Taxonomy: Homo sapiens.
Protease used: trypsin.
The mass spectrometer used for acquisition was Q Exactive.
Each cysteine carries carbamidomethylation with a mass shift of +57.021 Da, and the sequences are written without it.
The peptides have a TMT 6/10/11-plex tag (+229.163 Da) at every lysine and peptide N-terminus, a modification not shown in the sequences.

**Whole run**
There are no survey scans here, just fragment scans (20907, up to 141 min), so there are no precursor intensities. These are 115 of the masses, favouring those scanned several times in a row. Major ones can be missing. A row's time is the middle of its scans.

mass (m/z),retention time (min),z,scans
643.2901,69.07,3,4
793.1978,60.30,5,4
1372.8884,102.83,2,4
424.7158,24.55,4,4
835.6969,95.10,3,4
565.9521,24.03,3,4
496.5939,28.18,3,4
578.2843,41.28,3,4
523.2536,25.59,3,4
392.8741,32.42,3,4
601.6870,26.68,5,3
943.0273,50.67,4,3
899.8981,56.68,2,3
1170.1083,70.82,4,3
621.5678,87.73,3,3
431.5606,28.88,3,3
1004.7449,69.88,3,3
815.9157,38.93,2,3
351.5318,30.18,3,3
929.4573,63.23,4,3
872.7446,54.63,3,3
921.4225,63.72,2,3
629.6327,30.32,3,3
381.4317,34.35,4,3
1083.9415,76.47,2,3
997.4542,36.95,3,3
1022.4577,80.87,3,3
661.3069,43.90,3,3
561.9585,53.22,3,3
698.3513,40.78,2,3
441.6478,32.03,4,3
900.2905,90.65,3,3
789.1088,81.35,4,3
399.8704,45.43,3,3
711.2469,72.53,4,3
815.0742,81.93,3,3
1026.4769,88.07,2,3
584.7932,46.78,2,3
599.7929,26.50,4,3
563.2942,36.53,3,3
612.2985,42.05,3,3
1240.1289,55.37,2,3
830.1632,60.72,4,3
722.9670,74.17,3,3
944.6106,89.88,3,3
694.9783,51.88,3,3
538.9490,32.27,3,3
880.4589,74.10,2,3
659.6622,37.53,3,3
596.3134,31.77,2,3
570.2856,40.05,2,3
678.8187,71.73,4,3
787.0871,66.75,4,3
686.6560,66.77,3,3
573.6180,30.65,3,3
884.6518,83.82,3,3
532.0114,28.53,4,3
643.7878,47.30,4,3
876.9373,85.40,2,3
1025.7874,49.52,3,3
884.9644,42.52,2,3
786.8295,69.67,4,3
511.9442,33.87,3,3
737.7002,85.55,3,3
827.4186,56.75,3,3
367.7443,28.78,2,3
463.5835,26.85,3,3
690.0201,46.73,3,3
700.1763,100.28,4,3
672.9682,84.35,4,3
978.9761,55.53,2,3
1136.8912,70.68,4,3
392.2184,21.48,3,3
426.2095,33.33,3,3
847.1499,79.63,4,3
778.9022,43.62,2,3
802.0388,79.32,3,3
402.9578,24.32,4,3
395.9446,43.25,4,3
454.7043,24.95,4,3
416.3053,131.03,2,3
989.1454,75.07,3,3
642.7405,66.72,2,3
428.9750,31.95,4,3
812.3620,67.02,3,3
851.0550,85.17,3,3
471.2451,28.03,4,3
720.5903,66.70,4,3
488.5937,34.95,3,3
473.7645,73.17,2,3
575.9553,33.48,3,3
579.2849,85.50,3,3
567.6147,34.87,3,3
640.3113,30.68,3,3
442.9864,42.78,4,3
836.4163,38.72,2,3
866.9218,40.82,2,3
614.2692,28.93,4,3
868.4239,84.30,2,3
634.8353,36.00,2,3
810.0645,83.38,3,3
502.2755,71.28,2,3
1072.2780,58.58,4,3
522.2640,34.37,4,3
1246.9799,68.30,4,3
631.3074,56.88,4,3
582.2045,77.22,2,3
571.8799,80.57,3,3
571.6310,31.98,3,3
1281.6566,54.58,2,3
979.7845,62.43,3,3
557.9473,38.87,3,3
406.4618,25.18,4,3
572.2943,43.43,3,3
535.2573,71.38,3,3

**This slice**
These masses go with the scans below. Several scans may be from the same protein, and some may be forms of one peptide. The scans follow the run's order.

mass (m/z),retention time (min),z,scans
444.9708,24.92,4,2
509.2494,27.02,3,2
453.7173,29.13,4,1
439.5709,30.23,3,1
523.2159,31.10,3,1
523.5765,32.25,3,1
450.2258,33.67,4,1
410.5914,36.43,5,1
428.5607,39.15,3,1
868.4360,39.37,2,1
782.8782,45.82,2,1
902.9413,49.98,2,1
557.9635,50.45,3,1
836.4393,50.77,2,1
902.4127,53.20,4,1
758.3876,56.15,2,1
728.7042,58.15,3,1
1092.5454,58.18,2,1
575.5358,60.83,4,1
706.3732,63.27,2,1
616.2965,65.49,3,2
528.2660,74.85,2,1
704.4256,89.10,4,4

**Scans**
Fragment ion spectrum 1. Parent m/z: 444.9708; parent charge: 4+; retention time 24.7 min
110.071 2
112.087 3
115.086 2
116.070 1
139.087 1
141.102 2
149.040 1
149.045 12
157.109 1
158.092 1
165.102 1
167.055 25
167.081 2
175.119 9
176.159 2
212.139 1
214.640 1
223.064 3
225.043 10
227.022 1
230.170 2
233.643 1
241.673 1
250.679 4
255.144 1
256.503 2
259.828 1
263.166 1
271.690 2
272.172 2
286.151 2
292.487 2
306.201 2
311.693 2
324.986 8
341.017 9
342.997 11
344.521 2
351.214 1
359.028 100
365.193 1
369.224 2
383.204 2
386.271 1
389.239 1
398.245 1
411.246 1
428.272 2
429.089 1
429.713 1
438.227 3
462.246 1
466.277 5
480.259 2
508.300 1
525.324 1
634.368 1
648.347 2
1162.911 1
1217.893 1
Match: not identified

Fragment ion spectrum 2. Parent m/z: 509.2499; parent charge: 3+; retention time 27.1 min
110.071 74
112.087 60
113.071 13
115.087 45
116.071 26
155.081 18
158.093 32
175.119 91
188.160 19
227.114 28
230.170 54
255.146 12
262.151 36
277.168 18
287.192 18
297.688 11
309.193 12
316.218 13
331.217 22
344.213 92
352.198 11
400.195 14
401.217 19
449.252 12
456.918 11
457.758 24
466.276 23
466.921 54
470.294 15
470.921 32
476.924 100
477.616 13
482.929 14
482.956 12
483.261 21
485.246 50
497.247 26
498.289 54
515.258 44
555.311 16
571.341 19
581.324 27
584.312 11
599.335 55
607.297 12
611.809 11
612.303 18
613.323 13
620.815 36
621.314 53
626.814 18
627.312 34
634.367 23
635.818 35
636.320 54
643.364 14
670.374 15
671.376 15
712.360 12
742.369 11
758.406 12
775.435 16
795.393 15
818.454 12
Match: unidentified

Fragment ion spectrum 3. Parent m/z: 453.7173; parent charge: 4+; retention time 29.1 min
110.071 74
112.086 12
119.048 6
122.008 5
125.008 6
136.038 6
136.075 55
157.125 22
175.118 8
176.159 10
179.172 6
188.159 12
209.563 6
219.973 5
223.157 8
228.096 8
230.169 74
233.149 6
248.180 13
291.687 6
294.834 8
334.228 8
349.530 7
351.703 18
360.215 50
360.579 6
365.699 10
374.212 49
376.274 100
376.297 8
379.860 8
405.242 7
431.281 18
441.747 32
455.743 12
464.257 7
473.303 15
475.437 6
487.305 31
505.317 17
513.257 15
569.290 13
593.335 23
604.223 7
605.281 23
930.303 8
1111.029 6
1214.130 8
Match: SRHHYDS(+79.97)DEK
Confidence in the match: 0.99
Peak labels:
110.071	imm H
112.086	imm R-NH3
136.075	imm Y
230.169	whole tag
365.699	b_4-NH3++
374.212	b_4++
376.274	y_1+
455.743	b_5++
473.303	b_2+
487.305	y_2-H2O+
505.317	y_2+
513.257	b_6++
593.335	b_3-NH3+
605.281	b_8-H3PO4++

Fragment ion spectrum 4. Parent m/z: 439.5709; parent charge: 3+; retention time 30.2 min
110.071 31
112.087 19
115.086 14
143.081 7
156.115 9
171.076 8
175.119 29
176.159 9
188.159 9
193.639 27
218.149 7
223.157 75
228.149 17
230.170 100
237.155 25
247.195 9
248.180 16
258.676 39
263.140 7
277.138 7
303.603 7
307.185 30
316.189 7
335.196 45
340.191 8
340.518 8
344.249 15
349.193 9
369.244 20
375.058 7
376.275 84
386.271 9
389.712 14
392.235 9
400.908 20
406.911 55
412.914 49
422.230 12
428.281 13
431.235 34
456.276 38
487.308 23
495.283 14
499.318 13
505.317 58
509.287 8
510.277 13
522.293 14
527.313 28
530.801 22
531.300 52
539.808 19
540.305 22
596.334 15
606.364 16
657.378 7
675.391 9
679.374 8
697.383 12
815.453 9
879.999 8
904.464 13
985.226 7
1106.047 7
Match: RSAS(+79.97)TEK
Confidence in the match: 0.90
Other candidates: RS(+79.97)ASTEK - 0.10
Localization is not certain.
Peak labels (best match):
112.087	imm R-NH3
193.639	b_1++
228.149	b_2-H2O++
230.170	whole tag
237.155	b_2++
307.185	b_4-H3PO4++
376.275	y_1+
386.271	b_1+
406.911	precursor-H3PO4+++
422.230	b_6-H3PO4++
456.276	b_2-NH3+
487.308	y_2-H2O+
505.317	y_2+
527.313	b_3-NH3+
606.364	y_3+
675.391	y_4-H3PO4+

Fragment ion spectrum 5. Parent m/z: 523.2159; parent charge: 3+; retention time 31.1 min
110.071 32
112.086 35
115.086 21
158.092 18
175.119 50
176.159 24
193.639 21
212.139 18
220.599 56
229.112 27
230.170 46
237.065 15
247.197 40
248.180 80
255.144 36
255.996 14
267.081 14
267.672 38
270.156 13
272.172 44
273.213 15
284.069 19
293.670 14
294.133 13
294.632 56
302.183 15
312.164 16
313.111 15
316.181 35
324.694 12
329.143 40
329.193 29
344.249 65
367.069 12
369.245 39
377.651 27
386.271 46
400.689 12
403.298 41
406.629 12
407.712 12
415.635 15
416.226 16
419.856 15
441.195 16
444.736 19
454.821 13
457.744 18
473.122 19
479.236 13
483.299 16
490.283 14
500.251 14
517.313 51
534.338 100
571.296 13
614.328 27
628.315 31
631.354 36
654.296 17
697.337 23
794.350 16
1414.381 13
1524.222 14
Match: unidentified

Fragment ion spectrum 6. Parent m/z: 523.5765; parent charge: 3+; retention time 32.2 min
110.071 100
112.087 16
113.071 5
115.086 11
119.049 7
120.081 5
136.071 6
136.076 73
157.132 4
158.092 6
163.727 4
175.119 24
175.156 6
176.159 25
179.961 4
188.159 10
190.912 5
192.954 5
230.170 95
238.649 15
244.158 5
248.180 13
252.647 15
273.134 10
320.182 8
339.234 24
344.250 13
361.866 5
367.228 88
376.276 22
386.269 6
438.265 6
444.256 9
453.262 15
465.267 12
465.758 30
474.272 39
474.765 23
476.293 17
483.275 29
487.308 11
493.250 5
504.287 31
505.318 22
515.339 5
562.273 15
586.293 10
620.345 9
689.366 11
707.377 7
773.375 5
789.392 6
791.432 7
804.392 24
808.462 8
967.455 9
Relative to scan 3, the neutral mass is about 243.13 Da lighter. Recurring here: that scan's y_1+ and y_2+. Moved by the same mass, divided by the ion's charge: scan 3's b_4++ to 252.647 (b_2++ here).
Match: HHYDS(+79.97)DEK
Confidence in the match: 0.90
Other candidates: HHY(+79.97)DSDEK - 0.05
Localization is not certain.
Peak labels (best match):
110.071	imm H
136.076	imm Y
230.170	whole tag
244.158	y_2-H2O++
252.647	b_2++
339.234	a_1+
367.228	b_1+
376.276	y_1+
476.293	a_2+
487.308	y_2-H2O+
504.287	b_2+
505.318	y_2+
620.345	y_3+
689.366	y_4-H3PO4+
804.392	y_5-H3PO4+
967.455	y_6-H3PO4+

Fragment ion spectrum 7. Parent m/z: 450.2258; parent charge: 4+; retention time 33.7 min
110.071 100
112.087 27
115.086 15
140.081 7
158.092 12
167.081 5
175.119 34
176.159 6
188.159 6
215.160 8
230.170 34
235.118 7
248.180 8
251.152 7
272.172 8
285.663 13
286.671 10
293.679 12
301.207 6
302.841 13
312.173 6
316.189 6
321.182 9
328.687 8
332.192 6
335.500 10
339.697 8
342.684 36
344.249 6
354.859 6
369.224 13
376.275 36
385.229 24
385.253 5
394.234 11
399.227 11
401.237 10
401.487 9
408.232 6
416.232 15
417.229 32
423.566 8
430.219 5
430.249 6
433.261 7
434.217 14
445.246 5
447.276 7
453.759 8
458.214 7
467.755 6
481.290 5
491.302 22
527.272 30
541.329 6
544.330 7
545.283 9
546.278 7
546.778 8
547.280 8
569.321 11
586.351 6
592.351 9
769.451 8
Match: RDS(+79.97)NLHSSTDK
Confidence in the match: 0.95
Peak labels:
110.071	imm H
112.087	imm R-NH3
230.170	whole tag
251.152	b_2++
285.663	b_3-H3PO4++
342.684	b_4-H3PO4++
376.275	y_1+
399.227	b_5-H3PO4++
467.755	b_6-H3PO4++
491.302	y_2+
592.351	y_3+

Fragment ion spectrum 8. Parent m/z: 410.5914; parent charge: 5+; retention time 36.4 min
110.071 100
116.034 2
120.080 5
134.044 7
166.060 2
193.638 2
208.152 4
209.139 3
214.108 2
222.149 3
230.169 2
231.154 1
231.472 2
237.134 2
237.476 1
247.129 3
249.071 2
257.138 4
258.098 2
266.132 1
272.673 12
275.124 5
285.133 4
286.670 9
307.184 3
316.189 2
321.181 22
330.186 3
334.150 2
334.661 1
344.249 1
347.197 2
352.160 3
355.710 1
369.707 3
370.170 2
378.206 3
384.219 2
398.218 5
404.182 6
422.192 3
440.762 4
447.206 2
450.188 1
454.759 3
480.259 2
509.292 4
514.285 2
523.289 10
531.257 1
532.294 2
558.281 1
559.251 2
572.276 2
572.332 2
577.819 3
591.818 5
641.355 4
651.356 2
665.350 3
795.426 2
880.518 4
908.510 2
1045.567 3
Match: RGES(+79.97)PGLHHFHHVDD
Confidence in the match: 0.99
Peak labels:
110.071	imm H
116.034	y_1-H2O+
120.080	imm F
134.044	y_1+
193.638	b_1++
209.139	internal-HV-CO
222.149	b_2++
230.169	whole tag
237.134	internal-HV
247.129	internal-HH-CO
249.071	y_2+
257.138	internal-HF-CO
275.124	internal-HH
285.133	internal-HF
286.670	b_3++
321.181	b_4-H3PO4++
352.160	internal-HVD
369.707	b_5-H3PO4++
370.170	b_4++
398.218	b_6-H3PO4++
422.192	internal-HHF
447.206	b_6++
454.759	b_7-H3PO4++
523.289	b_8-H3PO4++
559.251	internal-HHFH
572.276	b_8++
572.332	b_3+
591.818	b_9-H3PO4++
641.355	b_4-H3PO4+
665.350	b_10-H3PO4++
795.426	b_6-H3PO4+
908.510	b_7-H3PO4+
1045.567	b_8-H3PO4+

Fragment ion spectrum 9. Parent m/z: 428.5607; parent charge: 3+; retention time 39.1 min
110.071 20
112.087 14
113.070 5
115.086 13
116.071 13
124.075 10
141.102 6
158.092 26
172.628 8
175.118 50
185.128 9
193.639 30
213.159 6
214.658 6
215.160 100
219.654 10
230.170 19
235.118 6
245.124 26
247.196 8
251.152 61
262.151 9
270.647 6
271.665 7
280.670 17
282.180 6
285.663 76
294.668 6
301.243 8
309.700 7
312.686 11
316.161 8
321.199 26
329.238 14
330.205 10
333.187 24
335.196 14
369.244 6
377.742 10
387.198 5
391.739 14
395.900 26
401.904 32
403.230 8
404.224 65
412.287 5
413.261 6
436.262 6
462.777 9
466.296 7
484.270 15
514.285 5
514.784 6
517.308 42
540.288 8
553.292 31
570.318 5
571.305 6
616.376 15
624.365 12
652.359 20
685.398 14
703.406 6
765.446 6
Match: RDS(+79.97)VLAASR
Confidence in the match: 0.99
Peak labels:
112.087	imm R-NH3
158.092	y_1-NH3+
175.118	y_1+
185.128	internal-LA
193.639	b_1++
213.159	internal-VL
230.170	whole tag
245.124	y_2-NH3+
251.152	b_2++
262.151	y_2+
285.663	b_3-H3PO4++
316.161	y_3-NH3+
333.187	y_3+
335.196	b_4-H3PO4++
387.198	y_4-NH3+
391.739	b_5-H3PO4++
395.900	precursor-H3PO4+++
404.224	y_4+
462.777	b_7-H3PO4++
484.270	b_2-NH3+
517.308	y_5+
570.318	b_3-H3PO4+
616.376	y_6+
685.398	y_7-H3PO4+

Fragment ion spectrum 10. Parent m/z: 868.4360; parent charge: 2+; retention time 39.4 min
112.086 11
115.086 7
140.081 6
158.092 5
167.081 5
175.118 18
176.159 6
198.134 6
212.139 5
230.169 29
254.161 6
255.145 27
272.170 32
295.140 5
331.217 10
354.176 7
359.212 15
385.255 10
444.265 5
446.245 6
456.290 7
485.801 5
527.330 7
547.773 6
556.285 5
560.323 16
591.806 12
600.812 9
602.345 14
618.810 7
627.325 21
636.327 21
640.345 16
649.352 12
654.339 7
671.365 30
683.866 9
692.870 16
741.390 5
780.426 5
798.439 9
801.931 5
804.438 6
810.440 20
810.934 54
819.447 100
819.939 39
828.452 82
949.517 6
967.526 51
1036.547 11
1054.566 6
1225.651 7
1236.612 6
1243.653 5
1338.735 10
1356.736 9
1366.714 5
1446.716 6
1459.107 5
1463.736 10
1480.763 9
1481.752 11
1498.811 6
Match: ESRS(+79.97)PQQSAALPR
Confidence in the match: 0.98
Peak labels:
112.086	imm R-NH3
158.092	y_1-NH3+
175.118	y_1+
230.169	whole tag
254.161	y_2-H2O+
255.145	y_2-NH3+
272.170	y_2+
331.217	a_1+
354.176	internal-PQQ
359.212	b_1+
385.255	y_3+
446.245	b_2+
456.290	y_4+
527.330	y_5+
556.285	b_8-H3PO4++
591.806	b_9-H3PO4++
602.345	b_3+
627.325	b_10-H3PO4++
640.345	y_12-H3PO4++
671.365	b_4-H3PO4+
683.866	b_11-H3PO4++
819.447	precursor-H3PO4++
949.517	y_9-H2O+
967.526	y_9+
1036.547	y_10-H3PO4+
1366.714	b_11-H3PO4+

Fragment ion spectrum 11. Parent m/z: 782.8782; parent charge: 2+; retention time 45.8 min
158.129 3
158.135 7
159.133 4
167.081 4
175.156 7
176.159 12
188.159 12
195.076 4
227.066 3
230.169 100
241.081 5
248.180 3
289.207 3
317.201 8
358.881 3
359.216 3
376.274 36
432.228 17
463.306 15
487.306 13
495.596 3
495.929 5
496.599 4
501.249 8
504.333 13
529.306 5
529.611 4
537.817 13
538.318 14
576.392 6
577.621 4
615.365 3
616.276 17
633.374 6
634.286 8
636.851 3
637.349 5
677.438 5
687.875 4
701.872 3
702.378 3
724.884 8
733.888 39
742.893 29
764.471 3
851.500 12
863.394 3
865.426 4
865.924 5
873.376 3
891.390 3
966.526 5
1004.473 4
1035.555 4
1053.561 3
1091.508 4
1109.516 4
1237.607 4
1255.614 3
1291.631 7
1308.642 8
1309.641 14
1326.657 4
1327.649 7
Match: SDS(+79.97)DSSTLSK
Confidence in the match: 0.98
Peak labels:
230.169	whole tag
289.207	a_1+
317.201	b_1+
376.274	y_1+
432.228	b_2+
463.306	y_2+
501.249	b_3-H3PO4+
576.392	y_3+
616.276	b_4-H3PO4+
677.438	y_4+
733.888	precursor-H3PO4++
764.471	y_5+
851.500	y_6+
891.390	b_7-H3PO4+
966.526	y_7+
1004.473	b_8-H3PO4+
1035.555	y_8-H3PO4+
1091.508	b_9-H3PO4+

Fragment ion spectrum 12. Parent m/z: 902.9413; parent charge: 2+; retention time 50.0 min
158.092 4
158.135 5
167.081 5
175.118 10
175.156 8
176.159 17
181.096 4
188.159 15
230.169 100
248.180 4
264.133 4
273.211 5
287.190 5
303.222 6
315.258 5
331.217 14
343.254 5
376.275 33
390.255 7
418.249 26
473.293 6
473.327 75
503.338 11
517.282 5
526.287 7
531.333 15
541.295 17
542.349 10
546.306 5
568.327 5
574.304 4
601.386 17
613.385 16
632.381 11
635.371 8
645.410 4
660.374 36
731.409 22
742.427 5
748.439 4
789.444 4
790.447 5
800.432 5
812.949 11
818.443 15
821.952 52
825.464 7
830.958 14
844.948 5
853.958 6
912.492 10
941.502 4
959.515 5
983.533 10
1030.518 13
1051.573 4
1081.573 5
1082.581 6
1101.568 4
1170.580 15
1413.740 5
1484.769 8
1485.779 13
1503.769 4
Match: TSLEASM(+15.99)EAS(+79.97)PK
Confidence in the match: 0.99
Peak labels:
230.169	whole tag
303.222	a_1+
331.217	b_1+
376.275	y_1+
390.255	a_2+
418.249	b_2+
473.327	y_2+
503.338	a_3+
531.333	b_3+
542.349	y_3-H3PO4+
613.385	y_4-H3PO4+
632.381	a_4+
660.374	b_4+
731.409	b_5+
742.427	y_5-H3PO4+
790.447	a_6+
800.432	b_6-H2O+
818.443	b_6+
853.958	precursor-H3PO4++
1030.518	b_8-CH4SO+

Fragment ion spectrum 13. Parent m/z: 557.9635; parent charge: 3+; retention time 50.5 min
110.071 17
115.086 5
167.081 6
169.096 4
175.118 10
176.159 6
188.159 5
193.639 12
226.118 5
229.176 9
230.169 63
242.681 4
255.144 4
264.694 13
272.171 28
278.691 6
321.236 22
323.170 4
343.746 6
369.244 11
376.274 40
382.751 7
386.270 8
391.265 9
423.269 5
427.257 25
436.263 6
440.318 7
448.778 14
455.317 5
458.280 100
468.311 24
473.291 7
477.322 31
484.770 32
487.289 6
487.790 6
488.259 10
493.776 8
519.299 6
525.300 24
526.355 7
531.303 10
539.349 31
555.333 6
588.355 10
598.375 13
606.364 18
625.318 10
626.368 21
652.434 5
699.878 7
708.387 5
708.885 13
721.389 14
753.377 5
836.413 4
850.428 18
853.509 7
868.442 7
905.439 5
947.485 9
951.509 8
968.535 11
Match: RVALS(+79.97)DDETK
Confidence in the match: 0.99
Peak labels:
193.639	b_1++
230.169	whole tag
278.691	b_3++
376.274	y_1+
386.270	b_1+
427.257	b_6-H3PO4++
468.311	b_2-NH3+
477.322	y_2+
484.770	b_7-H3PO4++
525.300	precursor-H3PO4+++
539.349	b_3-NH3+
588.355	y_3-H2O+
606.364	y_3+
652.434	b_4-NH3+
721.389	y_4+
836.413	y_5+
853.509	b_6-H3PO4+
905.439	y_6-H3PO4+
968.535	b_7-H3PO4+

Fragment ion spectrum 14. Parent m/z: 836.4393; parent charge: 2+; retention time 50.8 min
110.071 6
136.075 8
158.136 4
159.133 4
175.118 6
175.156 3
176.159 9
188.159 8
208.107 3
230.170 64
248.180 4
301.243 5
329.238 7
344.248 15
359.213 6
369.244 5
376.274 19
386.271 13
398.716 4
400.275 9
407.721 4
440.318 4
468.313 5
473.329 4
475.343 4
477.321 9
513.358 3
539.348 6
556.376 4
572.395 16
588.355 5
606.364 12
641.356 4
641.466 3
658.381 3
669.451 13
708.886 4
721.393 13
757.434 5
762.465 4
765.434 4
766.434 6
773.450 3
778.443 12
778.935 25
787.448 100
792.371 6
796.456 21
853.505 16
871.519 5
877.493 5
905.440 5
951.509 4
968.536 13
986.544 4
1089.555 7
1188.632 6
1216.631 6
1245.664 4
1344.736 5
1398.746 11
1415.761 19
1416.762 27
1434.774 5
Same neutral mass as scan 13, at another charge and at about the same time. Recurring here: scan 13's b_1+, y_1+, y_2+, y_3+ and y_4+.
Match: RVALS(+79.97)DDETK
Confidence in the match: 0.99
Peak labels:
230.170	whole tag
376.274	y_1+
386.271	b_1+
468.313	b_2-NH3+
477.321	y_2+
539.348	b_3-NH3+
556.376	b_3+
588.355	y_3-H2O+
606.364	y_3+
721.393	y_4+
787.448	precursor-H3PO4++
853.505	b_6-H3PO4+
905.440	y_6-H3PO4+
968.536	b_7-H3PO4+
1089.555	y_8-H3PO4+
1188.632	y_9-H3PO4+

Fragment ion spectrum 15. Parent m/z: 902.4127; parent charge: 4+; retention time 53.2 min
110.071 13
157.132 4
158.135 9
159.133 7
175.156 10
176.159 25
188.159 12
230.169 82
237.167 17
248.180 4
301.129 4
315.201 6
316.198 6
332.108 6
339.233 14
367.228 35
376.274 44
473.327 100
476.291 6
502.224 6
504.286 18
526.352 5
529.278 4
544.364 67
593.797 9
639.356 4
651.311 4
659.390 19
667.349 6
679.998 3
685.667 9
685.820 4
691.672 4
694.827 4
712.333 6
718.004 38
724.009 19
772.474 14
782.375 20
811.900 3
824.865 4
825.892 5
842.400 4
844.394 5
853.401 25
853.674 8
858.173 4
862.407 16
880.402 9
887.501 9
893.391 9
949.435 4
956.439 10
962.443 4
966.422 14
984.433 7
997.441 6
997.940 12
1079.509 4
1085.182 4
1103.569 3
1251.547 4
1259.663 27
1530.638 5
Compared with scan 6, the neutral mass is about 2037.91 Da heavier. Shared peaks include scan 6's b_1+, b_2+ and y_1+.
Match: HHYDSDEKS(+79.97)ET(+79.97)REN(+0.98)GVTDDLDAPK
Confidence in the match: 0.60
Other candidates: HHYDSDEKS(+79.97)ET(+79.97)RENGVTDDLDAPK selected as M+1 - 0.20; HHYDS(+79.97)DEKS(+79.97)ETRENGVTDDLDAPK selected as M+1 - 0.05
Peak labels (best match):
110.071	imm H
230.169	whole tag
237.167	y_2++
301.129	internal-HY
332.108	internal-SDE
339.233	a_1+
367.228	b_1+
376.274	y_1+
473.327	y_2+
476.291	a_2+
504.286	b_2+
526.352	y_3-H2O+
544.364	y_3+
639.356	a_3+
659.390	y_4+
667.349	b_3+
772.474	y_5+
782.375	b_4+
887.501	y_6+
956.439	a_6+
966.422	b_6-H2O+
984.433	b_6+
1103.569	y_8+
1259.663	y_10+

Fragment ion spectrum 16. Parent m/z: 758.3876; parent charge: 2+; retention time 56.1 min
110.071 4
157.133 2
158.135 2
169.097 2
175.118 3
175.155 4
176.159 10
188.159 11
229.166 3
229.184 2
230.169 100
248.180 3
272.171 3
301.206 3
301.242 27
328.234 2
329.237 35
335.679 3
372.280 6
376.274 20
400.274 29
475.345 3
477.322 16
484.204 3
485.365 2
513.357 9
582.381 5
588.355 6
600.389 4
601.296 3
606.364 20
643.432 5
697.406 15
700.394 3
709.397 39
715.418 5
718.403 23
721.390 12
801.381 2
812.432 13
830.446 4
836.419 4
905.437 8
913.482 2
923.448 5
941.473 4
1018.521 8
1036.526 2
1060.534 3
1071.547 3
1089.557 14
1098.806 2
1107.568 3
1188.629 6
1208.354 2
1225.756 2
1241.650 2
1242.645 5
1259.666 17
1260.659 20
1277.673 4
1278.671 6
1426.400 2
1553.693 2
Relative to scan 14, this peptide measures about 156.10 Da lighter. The peaks in common include that scan's y_1+, y_2+, y_3+ and y_4+. Moved by the same mass: that scan's b_3+ to 400.274 (b_2+ here).
Match: VALS(+79.97)DDETK
Confidence in the match: 0.99
Peak labels:
230.169	whole tag
301.242	a_1+
329.237	b_1+
372.280	a_2+
376.274	y_1+
400.274	b_2+
477.322	y_2+
485.365	a_3+
513.357	b_3+
582.381	b_4-H3PO4+
588.355	y_3-H2O+
606.364	y_3+
697.406	b_5-H3PO4+
709.397	precursor-H3PO4++
721.390	y_4+
812.432	b_6-H3PO4+
836.419	y_5+
905.437	y_6-H3PO4+
941.473	b_7-H3PO4+
1018.521	y_7-H3PO4+
1089.557	y_8-H3PO4+

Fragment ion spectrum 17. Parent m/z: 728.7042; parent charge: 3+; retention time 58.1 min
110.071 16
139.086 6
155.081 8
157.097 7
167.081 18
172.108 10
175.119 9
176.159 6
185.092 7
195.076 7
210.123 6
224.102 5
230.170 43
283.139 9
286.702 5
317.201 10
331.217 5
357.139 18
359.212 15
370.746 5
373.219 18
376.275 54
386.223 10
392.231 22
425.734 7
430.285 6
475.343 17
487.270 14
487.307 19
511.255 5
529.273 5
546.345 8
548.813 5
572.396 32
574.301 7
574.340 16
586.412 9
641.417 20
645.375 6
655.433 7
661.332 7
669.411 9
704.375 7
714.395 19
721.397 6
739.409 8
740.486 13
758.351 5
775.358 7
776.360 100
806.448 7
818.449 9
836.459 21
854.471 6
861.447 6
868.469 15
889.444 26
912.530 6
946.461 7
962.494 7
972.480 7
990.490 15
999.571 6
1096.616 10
Match: EQSSDLTPSGDVS(+79.97)PVK
Confidence in the match: 0.99
Peak labels:
157.097	internal-PS-CO
167.081	internal-PS-H2O
185.092	internal-PS
230.170	whole tag
286.702	y_3++
331.217	a_1+
357.139	internal-PSGD
359.212	b_1+
370.746	y_5-H3PO4++
376.275	y_1+
475.343	y_2+
487.270	b_2+
548.813	y_9-H3PO4++
572.396	y_3+
574.301	b_3+
641.417	y_4-H3PO4+
661.332	b_4+
740.486	y_5-H3PO4+
758.351	b_5-H2O+
776.360	b_5+
861.447	a_6+
889.444	b_6+
912.530	y_7-H3PO4+
962.494	a_7+
972.480	b_7-H2O+
990.490	b_7+
999.571	y_8-H3PO4+
1096.616	y_9-H3PO4+

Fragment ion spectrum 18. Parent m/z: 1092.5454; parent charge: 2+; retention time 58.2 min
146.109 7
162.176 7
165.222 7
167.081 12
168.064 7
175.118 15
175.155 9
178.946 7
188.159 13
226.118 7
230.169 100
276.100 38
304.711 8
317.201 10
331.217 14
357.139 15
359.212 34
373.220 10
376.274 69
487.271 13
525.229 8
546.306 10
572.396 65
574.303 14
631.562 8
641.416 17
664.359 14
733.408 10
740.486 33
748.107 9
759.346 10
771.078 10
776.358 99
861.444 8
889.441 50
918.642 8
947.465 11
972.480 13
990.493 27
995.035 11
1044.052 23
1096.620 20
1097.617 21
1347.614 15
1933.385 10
The same neutral mass as scan 17, in a different charge state and at about the same time. Shared peaks include that scan's b_1+, b_2+, b_3+, b_5+, b_6+, b_7+, y_1+ and y_3+.
Match: EQSSDLTPSGDVS(+79.97)PVK
Confidence in the match: 0.99
Peak labels:
230.169	whole tag
331.217	a_1+
357.139	internal-PSGD
359.212	b_1+
376.274	y_1+
487.271	b_2+
546.306	a_3+
572.396	y_3+
574.303	b_3+
641.416	y_4-H3PO4+
740.486	y_5-H3PO4+
776.358	b_5+
861.444	a_6+
889.441	b_6+
972.480	b_7-H2O+
990.493	b_7+
1096.620	y_9-H3PO4+
1097.617	y_9-H3PO4+ 13C

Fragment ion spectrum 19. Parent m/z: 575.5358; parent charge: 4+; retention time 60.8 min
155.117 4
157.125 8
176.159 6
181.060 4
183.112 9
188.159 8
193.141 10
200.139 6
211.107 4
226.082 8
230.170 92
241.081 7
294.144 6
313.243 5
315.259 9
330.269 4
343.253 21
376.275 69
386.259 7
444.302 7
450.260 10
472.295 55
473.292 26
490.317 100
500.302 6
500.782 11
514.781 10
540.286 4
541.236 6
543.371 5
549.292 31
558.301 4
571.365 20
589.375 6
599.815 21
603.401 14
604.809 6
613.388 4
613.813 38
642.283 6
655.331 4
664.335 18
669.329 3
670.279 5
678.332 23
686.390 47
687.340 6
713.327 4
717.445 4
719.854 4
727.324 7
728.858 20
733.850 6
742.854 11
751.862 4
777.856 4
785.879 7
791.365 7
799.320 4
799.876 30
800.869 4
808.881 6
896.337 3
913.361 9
Match: LEVN(+0.98)GRES(+79.97)EEENLNK
Confidence in the match: 0.90
Peak labels:
230.170	whole tag
315.259	a_1+
343.253	b_1+
376.275	y_1+
444.302	a_2+
450.260	b_6++
472.295	b_2+
473.292	y_2-NH3+
490.317	y_2+
514.781	b_7++
543.371	a_3+
549.292	b_8-H3PO4++
571.365	b_3+
603.401	y_3+
613.813	b_9-H3PO4++
678.332	b_10-H3PO4++
686.390	b_4+
717.445	y_4+
727.324	b_10++
742.854	b_11-H3PO4++
799.876	b_12-H3PO4++

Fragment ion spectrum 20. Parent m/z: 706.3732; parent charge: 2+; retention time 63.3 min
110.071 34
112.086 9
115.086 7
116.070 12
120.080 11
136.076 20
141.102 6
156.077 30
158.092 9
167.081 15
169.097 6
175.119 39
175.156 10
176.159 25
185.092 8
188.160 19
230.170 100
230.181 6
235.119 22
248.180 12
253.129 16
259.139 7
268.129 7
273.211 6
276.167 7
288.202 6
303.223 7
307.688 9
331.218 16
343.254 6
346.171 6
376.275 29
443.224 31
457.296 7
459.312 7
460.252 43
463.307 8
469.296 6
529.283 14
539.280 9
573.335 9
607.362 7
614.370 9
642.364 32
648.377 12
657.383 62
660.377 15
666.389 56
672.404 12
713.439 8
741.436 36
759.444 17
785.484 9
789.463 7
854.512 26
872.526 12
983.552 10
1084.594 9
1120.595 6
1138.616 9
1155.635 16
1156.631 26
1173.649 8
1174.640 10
Match: TES(+79.97)LVIPSTR
Confidence in the match: 0.95
Peak labels:
112.086	imm R-NH3
158.092	y_1-NH3+
175.119	y_1+
230.170	whole tag
259.139	y_2-NH3+
276.167	y_2+
303.223	a_1+
331.218	b_1+
346.171	y_3-NH3+
443.224	y_4-NH3+
529.283	b_3-H3PO4+
573.335	y_5+
642.364	b_4-H3PO4+
657.383	precursor-H3PO4++
672.404	y_6+
741.436	b_5-H3PO4+
785.484	y_7+
854.512	b_6-H3PO4+
983.552	y_9-H3PO4+

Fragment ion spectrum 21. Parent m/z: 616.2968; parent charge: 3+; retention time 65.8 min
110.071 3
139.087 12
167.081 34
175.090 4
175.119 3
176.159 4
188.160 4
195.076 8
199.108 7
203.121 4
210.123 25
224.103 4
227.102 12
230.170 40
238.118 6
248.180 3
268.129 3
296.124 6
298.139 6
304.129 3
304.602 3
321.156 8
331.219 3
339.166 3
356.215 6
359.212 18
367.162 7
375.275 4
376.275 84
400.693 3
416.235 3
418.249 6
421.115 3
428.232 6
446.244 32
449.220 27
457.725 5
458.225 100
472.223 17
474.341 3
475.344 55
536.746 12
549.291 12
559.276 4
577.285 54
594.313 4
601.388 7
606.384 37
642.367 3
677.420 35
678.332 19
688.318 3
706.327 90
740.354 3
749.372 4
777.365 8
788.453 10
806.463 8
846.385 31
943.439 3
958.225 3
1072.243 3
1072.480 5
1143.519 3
Match: ESMEAS(+79.97)PEAMVK
Confidence in the match: 0.99
Peak labels:
199.108	internal-PE-CO
227.102	internal-PE
230.170	whole tag
298.139	internal-PEA
331.219	a_1+
359.212	b_1+
376.275	y_1+
418.249	a_2+
428.232	b_2-H2O+
446.244	b_2+
475.344	y_2+
549.291	a_3+
559.276	b_3-H2O+
577.285	b_3+
606.384	y_3+
677.420	y_4+
678.332	a_4+
688.318	b_4-H2O+
706.327	b_4+
749.372	a_5+
777.365	b_5+
788.453	y_5-H2O+
806.463	y_5+
846.385	b_6-H3PO4+
943.439	b_7-H3PO4+
1072.480	b_8-H3PO4+
1143.519	b_9-H3PO4+

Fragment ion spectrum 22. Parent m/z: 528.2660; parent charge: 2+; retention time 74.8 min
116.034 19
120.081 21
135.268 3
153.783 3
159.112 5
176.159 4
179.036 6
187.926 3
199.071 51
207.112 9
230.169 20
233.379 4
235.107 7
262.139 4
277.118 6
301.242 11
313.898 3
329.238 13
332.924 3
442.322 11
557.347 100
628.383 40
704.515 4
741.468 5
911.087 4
Match: VLDALES(+79.97)
Confidence in the match: 0.99
Peak labels:
230.169	whole tag
301.242	a_1+
329.238	b_1+
442.322	b_2+
557.347	b_3+
628.383	b_4+
741.468	b_5+

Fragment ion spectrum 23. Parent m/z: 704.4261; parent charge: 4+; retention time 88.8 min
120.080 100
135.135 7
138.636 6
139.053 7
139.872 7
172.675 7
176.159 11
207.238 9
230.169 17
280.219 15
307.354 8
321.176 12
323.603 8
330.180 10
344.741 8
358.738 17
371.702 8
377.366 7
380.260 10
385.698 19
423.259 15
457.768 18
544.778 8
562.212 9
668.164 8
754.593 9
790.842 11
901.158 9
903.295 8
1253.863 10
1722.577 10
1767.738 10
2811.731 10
Match: unidentified

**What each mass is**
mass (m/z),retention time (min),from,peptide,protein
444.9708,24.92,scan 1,unknown,-
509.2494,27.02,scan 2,unknown,-
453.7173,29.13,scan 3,SRHHYDS(+79.97)DEK,DDX50
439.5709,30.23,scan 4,RSAS(+79.97)TEK (site uncertain),MAP7D3
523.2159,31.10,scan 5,unknown,-
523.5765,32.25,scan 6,HHYDS(+79.97)DEK (site uncertain),DDX50
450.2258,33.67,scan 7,RDS(+79.97)NLHSSTDK,MAP7D3
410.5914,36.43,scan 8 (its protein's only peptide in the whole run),RGES(+79.97)PGLHHFHHVDD,RPRD2 (rests on one peptide)
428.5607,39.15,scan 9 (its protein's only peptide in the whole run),RDS(+79.97)VLAASR,ITPR1 (rests on one peptide)
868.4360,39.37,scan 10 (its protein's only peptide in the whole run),ESRS(+79.97)PQQSAALPR,NCAPH2 (rests on one peptide)
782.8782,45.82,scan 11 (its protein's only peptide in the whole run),SDS(+79.97)DSSTLSK,WWC1 (rests on one peptide)
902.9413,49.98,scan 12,TSLEASM(+15.99)EAS(+79.97)PK,MAP7D3
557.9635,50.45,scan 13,RVALS(+79.97)DDETK,POLD3
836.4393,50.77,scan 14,RVALS(+79.97)DDETK,POLD3
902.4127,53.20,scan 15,HHYDSDEKS(+79.97)ET(+79.97)REN(+0.98)GVTDDLDAPK (modification uncertain),DDX50
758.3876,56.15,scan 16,VALS(+79.97)DDETK,POLD3
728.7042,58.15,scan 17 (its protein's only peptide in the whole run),EQSSDLTPSGDVS(+79.97)PVK,DGCR8 (rests on one peptide)
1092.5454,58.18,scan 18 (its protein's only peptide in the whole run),EQSSDLTPSGDVS(+79.97)PVK,DGCR8 (rests on one peptide)
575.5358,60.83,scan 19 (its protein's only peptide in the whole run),LEVN(+0.98)GRES(+79.97)EEENLNK,STAU1 (rests on one peptide)
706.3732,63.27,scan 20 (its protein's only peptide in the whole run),TES(+79.97)LVIPSTR,PACS2 (rests on one peptide)
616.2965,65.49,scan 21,ESMEAS(+79.97)PEAMVK,MAP7D3
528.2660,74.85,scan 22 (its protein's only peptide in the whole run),VLDALES(+79.97),TBC1D23 (rests on one peptide)
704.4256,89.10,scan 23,unknown,-

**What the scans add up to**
- Scans 3, 6 and 15: 3 peptides of ATP-dependent RNA helicase DDX50 (DDX50, Q9BQ39). These scans cover residues 35-60 of its 737 residues.
- Scans 4, 7, 12 and 21: 4 peptides of MAP7 domain-containing protein 3 (MAP7D3, Q8IWC1). These scans cover residues 182-188, 227-237, 436-447 and 452-463 of its 876 residues.
- Scans 13, 14 and 16: 2 peptides of DNA polymerase delta subunit 3 (POLD3, Q15054). These scans cover residues 303-312 of its 466 residues.